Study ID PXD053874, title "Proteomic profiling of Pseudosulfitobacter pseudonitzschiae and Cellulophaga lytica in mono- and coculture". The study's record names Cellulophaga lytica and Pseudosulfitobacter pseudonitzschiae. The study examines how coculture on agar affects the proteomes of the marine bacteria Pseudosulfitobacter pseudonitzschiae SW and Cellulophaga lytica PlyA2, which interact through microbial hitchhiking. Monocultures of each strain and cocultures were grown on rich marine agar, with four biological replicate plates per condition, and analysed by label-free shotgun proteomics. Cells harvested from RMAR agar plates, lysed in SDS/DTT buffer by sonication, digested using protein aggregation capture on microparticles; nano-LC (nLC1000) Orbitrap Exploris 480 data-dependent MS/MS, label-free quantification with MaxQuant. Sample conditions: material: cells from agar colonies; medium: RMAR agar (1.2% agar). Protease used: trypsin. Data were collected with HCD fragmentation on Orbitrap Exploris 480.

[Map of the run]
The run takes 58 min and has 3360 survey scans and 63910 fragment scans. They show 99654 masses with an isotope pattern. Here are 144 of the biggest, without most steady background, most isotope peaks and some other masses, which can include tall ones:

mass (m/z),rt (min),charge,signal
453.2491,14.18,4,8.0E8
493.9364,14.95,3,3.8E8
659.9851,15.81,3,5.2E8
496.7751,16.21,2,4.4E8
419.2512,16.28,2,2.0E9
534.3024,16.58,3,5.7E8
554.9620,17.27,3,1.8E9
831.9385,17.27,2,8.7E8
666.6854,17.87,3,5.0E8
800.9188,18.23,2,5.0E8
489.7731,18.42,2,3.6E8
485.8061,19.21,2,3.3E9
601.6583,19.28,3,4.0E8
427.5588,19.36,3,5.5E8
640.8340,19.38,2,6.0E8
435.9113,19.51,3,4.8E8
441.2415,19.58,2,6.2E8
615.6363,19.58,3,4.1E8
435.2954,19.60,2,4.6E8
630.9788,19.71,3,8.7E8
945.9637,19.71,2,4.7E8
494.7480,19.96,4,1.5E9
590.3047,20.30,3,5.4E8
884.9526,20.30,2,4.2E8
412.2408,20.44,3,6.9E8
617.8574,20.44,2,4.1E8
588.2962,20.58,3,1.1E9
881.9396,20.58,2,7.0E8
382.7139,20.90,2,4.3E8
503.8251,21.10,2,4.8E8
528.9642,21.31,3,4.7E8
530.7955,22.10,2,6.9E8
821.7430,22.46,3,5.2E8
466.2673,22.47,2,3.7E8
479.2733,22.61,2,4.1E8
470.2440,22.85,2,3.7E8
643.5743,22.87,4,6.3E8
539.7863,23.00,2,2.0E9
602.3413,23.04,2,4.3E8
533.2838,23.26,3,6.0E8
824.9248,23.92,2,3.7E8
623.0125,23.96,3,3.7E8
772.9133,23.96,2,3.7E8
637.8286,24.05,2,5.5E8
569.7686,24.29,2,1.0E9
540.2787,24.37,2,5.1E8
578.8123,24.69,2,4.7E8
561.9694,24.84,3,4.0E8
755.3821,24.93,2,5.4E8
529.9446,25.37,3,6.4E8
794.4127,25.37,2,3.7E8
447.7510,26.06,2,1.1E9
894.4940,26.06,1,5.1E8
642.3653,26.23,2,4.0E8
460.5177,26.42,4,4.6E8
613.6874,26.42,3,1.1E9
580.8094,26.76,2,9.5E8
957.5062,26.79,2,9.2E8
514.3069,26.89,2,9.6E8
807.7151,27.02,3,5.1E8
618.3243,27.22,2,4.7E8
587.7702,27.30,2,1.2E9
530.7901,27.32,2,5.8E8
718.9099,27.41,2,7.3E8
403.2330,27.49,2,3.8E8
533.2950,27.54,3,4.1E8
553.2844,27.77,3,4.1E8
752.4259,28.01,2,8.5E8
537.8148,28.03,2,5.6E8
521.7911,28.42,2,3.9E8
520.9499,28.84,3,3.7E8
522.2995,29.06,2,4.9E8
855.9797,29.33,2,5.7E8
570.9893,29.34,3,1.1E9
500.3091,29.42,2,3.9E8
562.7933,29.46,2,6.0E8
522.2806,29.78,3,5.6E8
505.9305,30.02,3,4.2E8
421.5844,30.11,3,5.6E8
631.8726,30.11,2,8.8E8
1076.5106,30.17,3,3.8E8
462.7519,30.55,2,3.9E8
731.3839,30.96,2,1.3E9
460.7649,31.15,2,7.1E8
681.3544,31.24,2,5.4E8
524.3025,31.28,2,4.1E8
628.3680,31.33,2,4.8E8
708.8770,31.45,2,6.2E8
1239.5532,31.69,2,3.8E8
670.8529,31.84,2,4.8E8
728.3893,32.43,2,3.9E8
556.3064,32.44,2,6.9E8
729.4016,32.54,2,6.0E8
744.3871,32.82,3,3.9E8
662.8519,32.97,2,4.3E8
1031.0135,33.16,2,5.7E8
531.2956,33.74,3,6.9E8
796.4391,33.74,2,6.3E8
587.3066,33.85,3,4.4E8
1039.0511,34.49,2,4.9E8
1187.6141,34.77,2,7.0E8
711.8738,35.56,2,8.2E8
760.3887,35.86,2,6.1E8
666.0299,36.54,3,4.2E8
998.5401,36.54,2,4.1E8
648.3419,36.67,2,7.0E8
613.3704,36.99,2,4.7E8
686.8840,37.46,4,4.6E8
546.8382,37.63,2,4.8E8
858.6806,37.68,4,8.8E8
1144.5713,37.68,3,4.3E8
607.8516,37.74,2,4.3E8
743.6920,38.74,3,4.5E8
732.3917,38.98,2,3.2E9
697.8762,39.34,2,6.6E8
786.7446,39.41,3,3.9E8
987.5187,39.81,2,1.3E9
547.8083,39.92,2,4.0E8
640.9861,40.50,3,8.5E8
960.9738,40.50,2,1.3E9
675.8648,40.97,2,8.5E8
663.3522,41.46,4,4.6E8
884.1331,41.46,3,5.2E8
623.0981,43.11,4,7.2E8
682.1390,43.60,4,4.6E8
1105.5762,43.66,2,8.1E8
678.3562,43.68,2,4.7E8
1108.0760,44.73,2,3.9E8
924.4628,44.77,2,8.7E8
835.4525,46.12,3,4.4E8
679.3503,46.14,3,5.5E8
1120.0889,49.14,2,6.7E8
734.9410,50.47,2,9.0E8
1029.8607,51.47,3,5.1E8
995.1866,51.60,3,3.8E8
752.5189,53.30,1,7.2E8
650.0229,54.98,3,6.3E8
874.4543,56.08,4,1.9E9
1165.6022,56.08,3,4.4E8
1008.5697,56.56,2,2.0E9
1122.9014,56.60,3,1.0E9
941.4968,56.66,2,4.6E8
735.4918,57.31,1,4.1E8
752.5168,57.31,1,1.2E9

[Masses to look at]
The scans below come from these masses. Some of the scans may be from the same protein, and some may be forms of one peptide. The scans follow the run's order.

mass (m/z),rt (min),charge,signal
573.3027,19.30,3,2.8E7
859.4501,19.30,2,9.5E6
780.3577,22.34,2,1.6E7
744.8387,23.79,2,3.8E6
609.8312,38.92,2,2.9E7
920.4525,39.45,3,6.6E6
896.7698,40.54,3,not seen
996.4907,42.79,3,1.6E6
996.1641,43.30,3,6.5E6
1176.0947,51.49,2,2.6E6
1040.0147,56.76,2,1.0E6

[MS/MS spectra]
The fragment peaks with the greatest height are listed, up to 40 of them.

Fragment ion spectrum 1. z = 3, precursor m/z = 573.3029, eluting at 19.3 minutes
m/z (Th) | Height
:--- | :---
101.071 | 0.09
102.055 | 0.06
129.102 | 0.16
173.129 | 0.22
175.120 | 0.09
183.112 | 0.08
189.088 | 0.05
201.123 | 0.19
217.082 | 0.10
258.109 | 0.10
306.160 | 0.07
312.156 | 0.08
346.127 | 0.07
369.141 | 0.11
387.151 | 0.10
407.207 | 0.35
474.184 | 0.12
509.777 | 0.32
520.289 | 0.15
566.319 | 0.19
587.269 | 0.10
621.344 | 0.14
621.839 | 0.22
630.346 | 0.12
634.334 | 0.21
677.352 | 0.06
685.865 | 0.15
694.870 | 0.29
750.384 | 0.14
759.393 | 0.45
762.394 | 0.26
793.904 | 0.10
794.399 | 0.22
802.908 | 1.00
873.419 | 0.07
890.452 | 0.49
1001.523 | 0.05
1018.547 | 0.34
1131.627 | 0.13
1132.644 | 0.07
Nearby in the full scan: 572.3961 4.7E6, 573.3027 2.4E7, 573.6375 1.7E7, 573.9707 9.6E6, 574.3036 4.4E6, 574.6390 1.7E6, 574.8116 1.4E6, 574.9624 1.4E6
Possible identities:
#1 LSEEQIKQQNITMR, very high
Protein: Twin-arginine translocation pathway signal (Celly_1668, F0RAT6)
Fragment ions:
101.071 Q immonium
102.055 E immonium
173.129 a2
175.120 y1
183.112 b2-H2O
189.088 SE-CO internal
201.123 b2
217.082 SE internal
258.109 EQ internal
306.160 y2
312.156 b3-H2O
346.127 SEE internal
369.141 EEQ-H2O internal
387.151 EEQ internal
407.207 y3
474.184 SEEQ internal
509.777 y8++
520.289 y4
566.319 y9++
587.269 b5
621.344 y10-H2O++
621.839 y10-NH3++
630.346 y10++
634.334 y5
685.865 y11-H2O++
694.870 y11++
750.384 y12-H2O++
759.393 y12++
762.394 y6
793.904 y13-H2O++
794.399 y13-NH3++
802.908 y13++
873.419 y7-NH3
890.452 y7
1001.523 y8-NH3
1018.547 y8
1131.627 y9

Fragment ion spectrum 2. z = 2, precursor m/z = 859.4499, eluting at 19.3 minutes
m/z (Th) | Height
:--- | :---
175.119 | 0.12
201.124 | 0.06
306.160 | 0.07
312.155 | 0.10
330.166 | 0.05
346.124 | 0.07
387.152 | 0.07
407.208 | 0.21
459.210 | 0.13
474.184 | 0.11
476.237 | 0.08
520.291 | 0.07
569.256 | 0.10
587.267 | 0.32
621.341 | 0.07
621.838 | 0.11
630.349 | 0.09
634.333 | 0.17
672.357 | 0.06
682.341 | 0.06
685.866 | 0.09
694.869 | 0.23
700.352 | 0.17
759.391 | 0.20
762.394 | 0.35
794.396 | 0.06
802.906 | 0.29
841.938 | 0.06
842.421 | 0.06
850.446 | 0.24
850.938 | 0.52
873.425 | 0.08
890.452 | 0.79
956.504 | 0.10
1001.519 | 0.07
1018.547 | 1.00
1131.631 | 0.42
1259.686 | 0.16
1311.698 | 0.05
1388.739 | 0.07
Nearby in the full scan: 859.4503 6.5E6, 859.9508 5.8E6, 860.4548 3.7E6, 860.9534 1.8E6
Same neutral mass as scan 1, at another charge and at about the same time. The peaks in common include scan 1's y6, y7, y8, y9, y10++, y11++, y12++ and y13++.
Possible identities:
#1 LSEEQIKQQNITMR, very high
Protein: Twin-arginine translocation pathway signal (Celly_1668, F0RAT6)
Fragment ions:
175.119 y1
201.124 b2
306.160 y2
312.155 b3-H2O
330.166 b3
346.124 SEE internal
387.152 EEQ internal
407.208 y3
459.210 b4
474.184 SEEQ internal
520.291 y4
569.256 b5-H2O
587.267 b5
621.341 y10-H2O++
621.838 y10-NH3++
630.349 y10++
634.333 y5
672.357 a6
682.341 b6-H2O
685.866 y11-H2O++
694.869 y11++
700.352 b6
759.391 y12++
762.394 y6
794.396 y13-NH3++
802.906 y13++
850.446 precursor-H2O++
850.938 precursor-NH3++
873.425 y7-NH3
890.452 y7
956.504 b8
1001.519 y8-NH3
1018.547 y8
1131.631 y9
1259.686 y10
1311.698 b11
1388.739 y11

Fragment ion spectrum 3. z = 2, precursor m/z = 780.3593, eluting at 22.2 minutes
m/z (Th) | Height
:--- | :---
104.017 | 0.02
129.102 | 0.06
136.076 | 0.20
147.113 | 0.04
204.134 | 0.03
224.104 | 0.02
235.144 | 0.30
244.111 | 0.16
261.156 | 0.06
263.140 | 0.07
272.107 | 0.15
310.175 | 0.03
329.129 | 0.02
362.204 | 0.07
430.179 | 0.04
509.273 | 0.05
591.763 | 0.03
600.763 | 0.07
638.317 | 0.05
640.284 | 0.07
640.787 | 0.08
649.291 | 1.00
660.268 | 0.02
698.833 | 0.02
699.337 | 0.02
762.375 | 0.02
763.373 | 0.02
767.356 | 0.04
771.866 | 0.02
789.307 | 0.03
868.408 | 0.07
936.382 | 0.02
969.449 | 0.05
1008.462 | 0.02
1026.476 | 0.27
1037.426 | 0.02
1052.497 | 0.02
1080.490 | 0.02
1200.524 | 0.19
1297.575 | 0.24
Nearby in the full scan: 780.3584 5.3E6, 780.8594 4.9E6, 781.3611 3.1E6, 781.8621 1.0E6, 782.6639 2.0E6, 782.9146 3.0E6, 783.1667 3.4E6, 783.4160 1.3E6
Possible identities:
#1 YVPC[+71.0371]GTTEEFTGGK, high
Protein: Twin-arginine translocation pathway signal (Celly_1668, F0RAT6)
Fragment ions:
129.102 y1-H2O
136.076 Y immonium
147.113 y1
204.134 y2
235.144 a2
244.111 PC[+71.0371]-CO internal
261.156 y3
263.140 b2
272.107 PC[+71.0371] internal
329.129 PC[+71.0371]G internal
362.204 y4
430.179 PC[+71.0371]GT internal
509.273 y5
591.763 y11-H2O++
600.763 y11++
638.317 y6
640.284 y12-H2O++
640.787 y12-H2O++ iso1
649.291 y12++
660.268 PC[+71.0371]GTTE internal
767.356 y7
868.408 y8
969.449 y9
1008.462 y10-H2O
1026.476 y10
1200.524 y11
1297.575 y12

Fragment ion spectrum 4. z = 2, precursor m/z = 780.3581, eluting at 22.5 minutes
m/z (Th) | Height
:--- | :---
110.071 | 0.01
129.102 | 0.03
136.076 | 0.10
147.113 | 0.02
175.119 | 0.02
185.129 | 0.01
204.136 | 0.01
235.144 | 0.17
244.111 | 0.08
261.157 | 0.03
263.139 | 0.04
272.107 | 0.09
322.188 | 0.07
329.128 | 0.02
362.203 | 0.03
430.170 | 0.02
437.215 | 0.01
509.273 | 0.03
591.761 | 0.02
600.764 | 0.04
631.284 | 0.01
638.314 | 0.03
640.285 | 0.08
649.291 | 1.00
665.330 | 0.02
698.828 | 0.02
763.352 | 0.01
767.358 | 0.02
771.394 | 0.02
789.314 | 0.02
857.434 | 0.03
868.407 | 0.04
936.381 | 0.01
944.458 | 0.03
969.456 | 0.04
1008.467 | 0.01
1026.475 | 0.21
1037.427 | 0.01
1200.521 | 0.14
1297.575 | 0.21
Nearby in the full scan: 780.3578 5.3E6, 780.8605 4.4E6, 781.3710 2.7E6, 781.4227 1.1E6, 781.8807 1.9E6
The same precursor as scan 3 and at about the same time. The peaks in common include that scan's y7, y8, y9, y10, y11, y11++, y12 and y12++.
Possible identities:
#1 YVPC[+71.0371]GTTEEFTGGK, high
Protein: Twin-arginine translocation pathway signal (Celly_1668, F0RAT6)
Fragment ions:
129.102 y1-H2O
136.076 Y immonium
147.113 y1
204.136 y2
235.144 a2
244.111 PC[+71.0371]-CO internal
261.157 y3
263.139 b2
272.107 PC[+71.0371] internal
329.128 PC[+71.0371]G internal
362.203 y4
509.273 y5
591.761 y11-H2O++
600.764 y11++
638.314 y6
640.285 y12-H2O++
649.291 y12++
698.828 y13++
767.358 y7
868.407 y8
969.456 y9
1008.467 y10-H2O
1026.475 y10
1200.521 y11
1297.575 y12

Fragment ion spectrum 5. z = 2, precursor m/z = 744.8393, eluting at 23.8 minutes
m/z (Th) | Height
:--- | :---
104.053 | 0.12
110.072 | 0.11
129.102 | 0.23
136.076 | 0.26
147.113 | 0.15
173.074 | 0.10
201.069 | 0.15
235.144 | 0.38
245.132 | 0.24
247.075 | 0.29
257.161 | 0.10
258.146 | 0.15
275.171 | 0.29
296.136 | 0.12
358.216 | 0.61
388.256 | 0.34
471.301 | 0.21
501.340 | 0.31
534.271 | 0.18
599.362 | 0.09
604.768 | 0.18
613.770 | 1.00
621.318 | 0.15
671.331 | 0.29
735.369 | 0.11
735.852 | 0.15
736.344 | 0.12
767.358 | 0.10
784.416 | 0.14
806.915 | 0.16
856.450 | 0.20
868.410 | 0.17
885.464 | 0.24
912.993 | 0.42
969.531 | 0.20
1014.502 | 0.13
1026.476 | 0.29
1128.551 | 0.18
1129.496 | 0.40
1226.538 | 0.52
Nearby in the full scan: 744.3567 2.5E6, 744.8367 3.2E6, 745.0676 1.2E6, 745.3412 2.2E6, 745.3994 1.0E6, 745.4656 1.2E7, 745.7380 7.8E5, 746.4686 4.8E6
Compared with scan 4, this peptide measures about 71.04 Da lighter. Recurring here: that scan's y1, y7, y8 and y10. Shifted by that mass, divided by the ion's charge: scan 4's y12 to 1226.538, y12++ to 613.770.
Possible identities:
#1 YVPCGTTEEFTGGK, high
Protein: Twin-arginine translocation pathway signal (Celly_1668, F0RAT6)
Fragment ions:
129.102 y1-H2O
136.076 Y immonium
147.113 y1
235.144 a2
245.132 b2-H2O
604.768 y12-H2O++
613.770 y12++
767.358 y7
868.410 y8
1026.476 y10
1226.538 y12

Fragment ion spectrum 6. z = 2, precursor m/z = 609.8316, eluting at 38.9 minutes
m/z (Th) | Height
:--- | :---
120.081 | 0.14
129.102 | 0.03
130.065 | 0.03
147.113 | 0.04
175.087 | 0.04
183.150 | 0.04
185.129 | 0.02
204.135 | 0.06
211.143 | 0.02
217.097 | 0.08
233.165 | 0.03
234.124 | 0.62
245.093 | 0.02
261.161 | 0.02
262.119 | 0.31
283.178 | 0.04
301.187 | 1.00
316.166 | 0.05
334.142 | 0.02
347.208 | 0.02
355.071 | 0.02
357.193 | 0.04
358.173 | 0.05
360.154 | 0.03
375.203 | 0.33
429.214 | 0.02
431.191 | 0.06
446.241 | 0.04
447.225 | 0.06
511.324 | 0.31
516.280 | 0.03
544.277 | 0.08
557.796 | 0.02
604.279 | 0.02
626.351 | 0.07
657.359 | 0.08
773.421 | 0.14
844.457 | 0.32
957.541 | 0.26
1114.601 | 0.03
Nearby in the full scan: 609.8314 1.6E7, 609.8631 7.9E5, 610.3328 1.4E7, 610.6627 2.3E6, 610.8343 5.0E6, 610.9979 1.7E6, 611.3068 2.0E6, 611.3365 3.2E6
Possible identities:
#1 NFLAFDPIPGK, very high
Protein: Twin-arginine translocation pathway signal (Celly_1668, F0RAT6)
Fragment ions:
120.081 F immonium
129.102 y1-H2O
147.113 y1
183.150 PI-CO internal
185.129 LA internal
204.135 y2
211.143 PI internal
233.165 FL-CO internal
234.124 a2
245.093 b2-NH3
261.161 FL internal
262.119 b2
283.178 y3-H2O
301.187 y3
334.142 AFD internal
347.208 a3
357.193 b3-H2O
358.173 b3-NH3
360.154 FDP internal
375.203 b3
429.214 b4-NH3
431.191 AFDP internal
446.241 b4
447.225 LAFD internal
511.324 y5
626.351 y6
773.421 y7
844.457 y8
957.541 y9

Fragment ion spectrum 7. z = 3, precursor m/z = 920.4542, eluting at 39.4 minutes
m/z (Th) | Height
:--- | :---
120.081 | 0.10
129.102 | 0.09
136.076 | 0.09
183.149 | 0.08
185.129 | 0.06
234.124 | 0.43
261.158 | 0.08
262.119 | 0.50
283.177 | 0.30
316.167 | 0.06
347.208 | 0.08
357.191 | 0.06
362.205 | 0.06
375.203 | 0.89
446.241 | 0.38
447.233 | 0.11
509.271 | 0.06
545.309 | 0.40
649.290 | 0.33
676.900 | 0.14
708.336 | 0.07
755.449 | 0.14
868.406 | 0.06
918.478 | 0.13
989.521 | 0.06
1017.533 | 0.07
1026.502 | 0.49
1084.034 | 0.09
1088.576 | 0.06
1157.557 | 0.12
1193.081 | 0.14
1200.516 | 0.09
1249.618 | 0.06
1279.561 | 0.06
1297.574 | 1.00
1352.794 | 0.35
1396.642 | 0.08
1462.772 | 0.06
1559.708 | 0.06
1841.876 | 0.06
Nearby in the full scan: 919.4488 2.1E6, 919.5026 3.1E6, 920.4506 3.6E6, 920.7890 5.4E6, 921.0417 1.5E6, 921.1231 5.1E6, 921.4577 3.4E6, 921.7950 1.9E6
Against scan 3, this peptide measures about 1199.64 Da heavier. Shared peaks include scan 3's y3, y4, y5, y8, y11, y12 and y12++. Moved by the same mass: that scan's b2 to 1462.772 (b13 here).
Possible identities:
#1 NFLAFDPIPGKYVPC[+71.0371]GTTEEFTGGK, high
Protein: Twin-arginine translocation pathway signal (Celly_1668, F0RAT6)
Fragment ions:
120.081 F immonium
129.102 y1-H2O
136.076 Y immonium
185.129 LA internal
234.124 a2
261.158 y3
262.119 b2
283.177 PGK internal
347.208 a3
357.191 b3-H2O
362.205 y4
375.203 b3
446.241 b4
509.271 y5
545.309 PGKYV internal
649.290 y12++
708.336 b6
868.406 y8
918.478 b8
1026.502 y19++
1157.557 y21++
1193.081 y22++
1200.516 y11
1249.618 y23++
1279.561 y12-H2O
1297.574 y12
1396.642 y13
1462.772 b13
1559.708 y14
1841.876 y17

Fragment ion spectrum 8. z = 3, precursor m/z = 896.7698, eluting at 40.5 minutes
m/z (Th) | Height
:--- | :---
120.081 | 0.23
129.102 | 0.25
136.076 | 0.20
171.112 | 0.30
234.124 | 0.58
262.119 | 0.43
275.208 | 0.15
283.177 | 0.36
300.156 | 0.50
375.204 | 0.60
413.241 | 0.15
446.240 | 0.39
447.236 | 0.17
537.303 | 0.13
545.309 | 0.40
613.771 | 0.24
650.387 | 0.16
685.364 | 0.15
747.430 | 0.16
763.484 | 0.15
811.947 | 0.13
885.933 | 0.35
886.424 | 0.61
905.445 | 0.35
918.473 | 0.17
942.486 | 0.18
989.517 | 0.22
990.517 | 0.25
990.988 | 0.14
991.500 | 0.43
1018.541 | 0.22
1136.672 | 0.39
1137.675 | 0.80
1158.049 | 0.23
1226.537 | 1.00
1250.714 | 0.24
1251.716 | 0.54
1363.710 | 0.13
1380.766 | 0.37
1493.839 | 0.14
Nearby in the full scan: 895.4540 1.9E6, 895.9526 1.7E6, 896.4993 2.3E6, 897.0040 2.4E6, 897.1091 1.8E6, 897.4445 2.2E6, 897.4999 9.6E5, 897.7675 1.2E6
Compared with scan 7, the neutral mass is about 71.05 Da lighter. The peaks in common include scan 7's b2, b3, b4 and b8. Shifted by that mass, divided by the ion's charge: that scan's y12 to 1226.537, y12++ to 613.771, y19++ to 990.988.
Possible identities:
#1 NFLAFDPIPGKYVPCGTTEEFTGGK, high
Protein: Twin-arginine translocation pathway signal (Celly_1668, F0RAT6)
Fragment ions:
120.081 F immonium
129.102 y1-H2O
136.076 Y immonium
234.124 a2
262.119 b2
283.177 PGK internal
375.204 b3
446.240 b4
545.309 PGKYV internal
613.771 y12++
918.473 b8
990.988 y19++
1226.537 y12
1363.710 b12

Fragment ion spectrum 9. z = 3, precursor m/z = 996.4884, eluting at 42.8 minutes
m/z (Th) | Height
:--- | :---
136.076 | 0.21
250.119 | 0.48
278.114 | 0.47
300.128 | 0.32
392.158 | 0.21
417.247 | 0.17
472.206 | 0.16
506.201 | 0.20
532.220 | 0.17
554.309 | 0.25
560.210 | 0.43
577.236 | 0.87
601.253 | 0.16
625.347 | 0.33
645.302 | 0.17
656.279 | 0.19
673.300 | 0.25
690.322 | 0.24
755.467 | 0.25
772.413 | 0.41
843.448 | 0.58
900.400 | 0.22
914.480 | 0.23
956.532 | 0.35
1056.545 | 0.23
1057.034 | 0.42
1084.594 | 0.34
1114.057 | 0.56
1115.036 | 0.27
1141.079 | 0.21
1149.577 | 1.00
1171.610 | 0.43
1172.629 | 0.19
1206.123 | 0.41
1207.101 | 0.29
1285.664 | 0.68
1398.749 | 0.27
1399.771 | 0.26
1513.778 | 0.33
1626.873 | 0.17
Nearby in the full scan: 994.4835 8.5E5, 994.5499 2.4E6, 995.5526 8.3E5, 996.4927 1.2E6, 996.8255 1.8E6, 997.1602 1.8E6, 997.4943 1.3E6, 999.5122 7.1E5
Possible identities:
#1 NYNNAIAN(deam)GEVAELDINSGAIAFAHELR, moderate
Protein: Twin-arginine translocation pathway signal (Celly_1668, F0RAT6), if the peptide is right
Fragment ions:
136.076 Y immonium
250.119 a2
278.114 b2
392.158 b3
417.247 y3
506.201 b4
554.309 y4
560.210 b5-NH3
577.236 b5
625.347 y5
673.300 b6-NH3
690.322 b6
772.413 y6
843.448 y7
956.532 y8
1056.545 y20++
1084.594 y10
1114.057 y21++
1149.577 y22++
1206.123 y23++
1285.664 y12
1398.749 y13
1513.778 y14
1626.873 y15

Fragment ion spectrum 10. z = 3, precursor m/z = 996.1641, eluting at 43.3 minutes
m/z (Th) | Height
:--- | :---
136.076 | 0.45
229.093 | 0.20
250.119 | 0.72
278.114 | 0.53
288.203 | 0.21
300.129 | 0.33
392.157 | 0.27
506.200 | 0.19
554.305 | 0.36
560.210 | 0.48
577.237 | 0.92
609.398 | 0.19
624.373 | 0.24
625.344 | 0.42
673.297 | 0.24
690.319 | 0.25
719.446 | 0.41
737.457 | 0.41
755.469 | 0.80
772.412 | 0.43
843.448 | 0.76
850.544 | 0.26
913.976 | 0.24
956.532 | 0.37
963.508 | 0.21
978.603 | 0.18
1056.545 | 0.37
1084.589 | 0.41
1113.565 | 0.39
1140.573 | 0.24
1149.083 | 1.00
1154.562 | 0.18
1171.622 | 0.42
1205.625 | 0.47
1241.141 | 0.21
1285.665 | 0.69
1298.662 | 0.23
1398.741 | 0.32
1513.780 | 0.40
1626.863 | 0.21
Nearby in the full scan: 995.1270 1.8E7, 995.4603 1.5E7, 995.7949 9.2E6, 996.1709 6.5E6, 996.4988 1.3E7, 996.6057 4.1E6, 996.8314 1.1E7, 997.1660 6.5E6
Possible identities:
#1 NYNNAIANGEVAELDINSGAIAFAHELR, very high
Protein: Twin-arginine translocation pathway signal (Celly_1668, F0RAT6)
Fragment ions:
136.076 Y immonium
229.093 NN internal
250.119 a2
278.114 b2
288.203 y2
300.129 NNA internal
392.157 b3
506.200 b4
554.305 y4
560.210 b5-NH3
577.237 b5
625.344 y5
673.297 b6-NH3
690.319 b6
772.412 y6
843.448 y7
913.976 y17++
956.532 y8
963.508 y18++
1056.545 y20++
1084.589 y10
1113.565 y21++
1140.573 y22-NH3++
1149.083 y22++
1171.622 y11
1205.625 y23++
1241.141 y24++
1285.665 y12
1398.741 y13
1513.780 y14
1626.863 y15

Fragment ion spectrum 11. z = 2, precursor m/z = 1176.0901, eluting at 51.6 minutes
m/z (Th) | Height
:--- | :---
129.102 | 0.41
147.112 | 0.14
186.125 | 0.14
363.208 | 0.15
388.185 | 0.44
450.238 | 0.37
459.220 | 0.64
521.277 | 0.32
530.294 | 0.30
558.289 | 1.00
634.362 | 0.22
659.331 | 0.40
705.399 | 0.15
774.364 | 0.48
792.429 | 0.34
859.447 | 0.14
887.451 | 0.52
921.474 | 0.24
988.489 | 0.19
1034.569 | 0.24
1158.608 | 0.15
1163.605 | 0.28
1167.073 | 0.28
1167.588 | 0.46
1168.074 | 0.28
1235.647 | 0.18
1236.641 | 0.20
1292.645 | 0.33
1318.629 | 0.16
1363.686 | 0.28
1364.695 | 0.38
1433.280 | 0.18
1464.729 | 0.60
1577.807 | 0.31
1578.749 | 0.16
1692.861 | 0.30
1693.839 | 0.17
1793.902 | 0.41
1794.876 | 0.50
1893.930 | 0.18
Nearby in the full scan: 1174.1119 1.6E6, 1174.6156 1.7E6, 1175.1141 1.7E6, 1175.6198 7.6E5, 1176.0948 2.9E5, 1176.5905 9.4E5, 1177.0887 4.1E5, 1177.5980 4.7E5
Possible identities:
#1 SGKDAVTDITAEELESALASCLK, high
Protein: Twin-arginine translocation pathway signal (Celly_1668, F0RAT6)
Fragment ions:
129.102 y1-H2O
147.112 y1
186.125 GK internal
363.208 y3
388.185 b4
450.238 y4
459.220 b5
521.277 y5
530.294 a6
558.289 b6
634.362 y6
659.331 b7
705.399 y7
774.364 b8
792.429 y8
887.451 b9
921.474 y9
988.489 b10
1034.569 y10
1163.605 y11
1167.073 precursor-H2O++
1167.588 precursor-NH3++
1292.645 y12
1363.686 y13
1364.695 y13 iso1
1464.729 y14
1577.807 y15
1692.861 y16
1793.902 y17

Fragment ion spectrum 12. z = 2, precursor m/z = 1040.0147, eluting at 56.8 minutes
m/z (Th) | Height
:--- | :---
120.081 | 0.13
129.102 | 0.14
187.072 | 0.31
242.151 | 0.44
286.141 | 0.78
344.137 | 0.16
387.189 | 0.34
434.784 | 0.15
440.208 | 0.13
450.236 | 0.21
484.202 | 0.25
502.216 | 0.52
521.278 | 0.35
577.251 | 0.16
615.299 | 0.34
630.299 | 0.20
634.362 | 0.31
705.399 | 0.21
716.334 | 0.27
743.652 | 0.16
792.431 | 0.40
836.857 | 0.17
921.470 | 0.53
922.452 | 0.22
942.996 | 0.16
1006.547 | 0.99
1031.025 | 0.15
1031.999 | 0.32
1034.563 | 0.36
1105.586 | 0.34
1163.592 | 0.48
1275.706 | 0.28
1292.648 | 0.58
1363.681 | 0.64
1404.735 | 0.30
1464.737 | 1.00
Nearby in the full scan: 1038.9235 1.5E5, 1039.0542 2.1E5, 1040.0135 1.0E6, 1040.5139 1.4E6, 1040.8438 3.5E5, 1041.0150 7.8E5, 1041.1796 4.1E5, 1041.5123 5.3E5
Compared with scan 11, the neutral mass is about 272.15 Da lighter. Recurring here: that scan's y7, y8, y9, y10, y11, y12, y13 and y14. Moved by the same mass: scan 11's b5 to 187.072 (b2 here), b6 to 286.141 (b3 here), b7 to 387.189 (b4 here), b8 to 502.216 (b5 here), b9 to 615.299 (b6 here).
Possible identities:
#1 DAVTDITAEELESALASCLK, high
Protein: Twin-arginine translocation pathway signal (Celly_1668, F0RAT6)
Fragment ions:
129.102 y1-H2O
187.072 b2
286.141 b3
387.189 b4
450.236 y4
484.202 b5-H2O
502.216 b5
521.278 y5
615.299 b6
634.362 y6
705.399 y7
792.431 y8
921.470 y9
1034.563 y10
1163.592 y11
1292.648 y12
1363.681 y13
1464.737 y14

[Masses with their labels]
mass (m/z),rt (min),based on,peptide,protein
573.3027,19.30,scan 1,LSEEQIKQQNITMR,Twin-arginine translocation pathway signal (F0RAT6)
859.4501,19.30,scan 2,LSEEQIKQQNITMR,Twin-arginine translocation pathway signal (F0RAT6)
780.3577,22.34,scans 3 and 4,YVPC[+71.0371]GTTEEFTGGK,Twin-arginine translocation pathway signal (F0RAT6)
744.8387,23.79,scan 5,YVPCGTTEEFTGGK,Twin-arginine translocation pathway signal (F0RAT6)
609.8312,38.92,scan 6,NFLAFDPIPGK,Twin-arginine translocation pathway signal (F0RAT6)
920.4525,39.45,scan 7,NFLAFDPIPGKYVPC[+71.0371]GTTEEFTGGK,Twin-arginine translocation pathway signal (F0RAT6)
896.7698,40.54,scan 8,NFLAFDPIPGKYVPCGTTEEFTGGK,Twin-arginine translocation pathway signal (F0RAT6)
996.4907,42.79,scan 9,NYNNAIAN(deam)GEVAELDINSGAIAFAHELR (uncertain),"Twin-arginine translocation pathway signal (F0RAT6), if the peptide is right"
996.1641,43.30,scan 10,NYNNAIANGEVAELDINSGAIAFAHELR,Twin-arginine translocation pathway signal (F0RAT6)
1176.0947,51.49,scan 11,SGKDAVTDITAEELESALASCLK,Twin-arginine translocation pathway signal (F0RAT6)
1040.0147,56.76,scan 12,DAVTDITAEELESALASCLK,Twin-arginine translocation pathway signal (F0RAT6)

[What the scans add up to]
- Scans 1, 2, 3, 4, 5, 6, 7, 8, 10, 11 and 12: 7 peptides of Twin-arginine translocation pathway signal (Celly_1668, F0RAT6). These scans cover residues 107-171 and 187-211 of its 215 residues. Scan 9 may belong here too.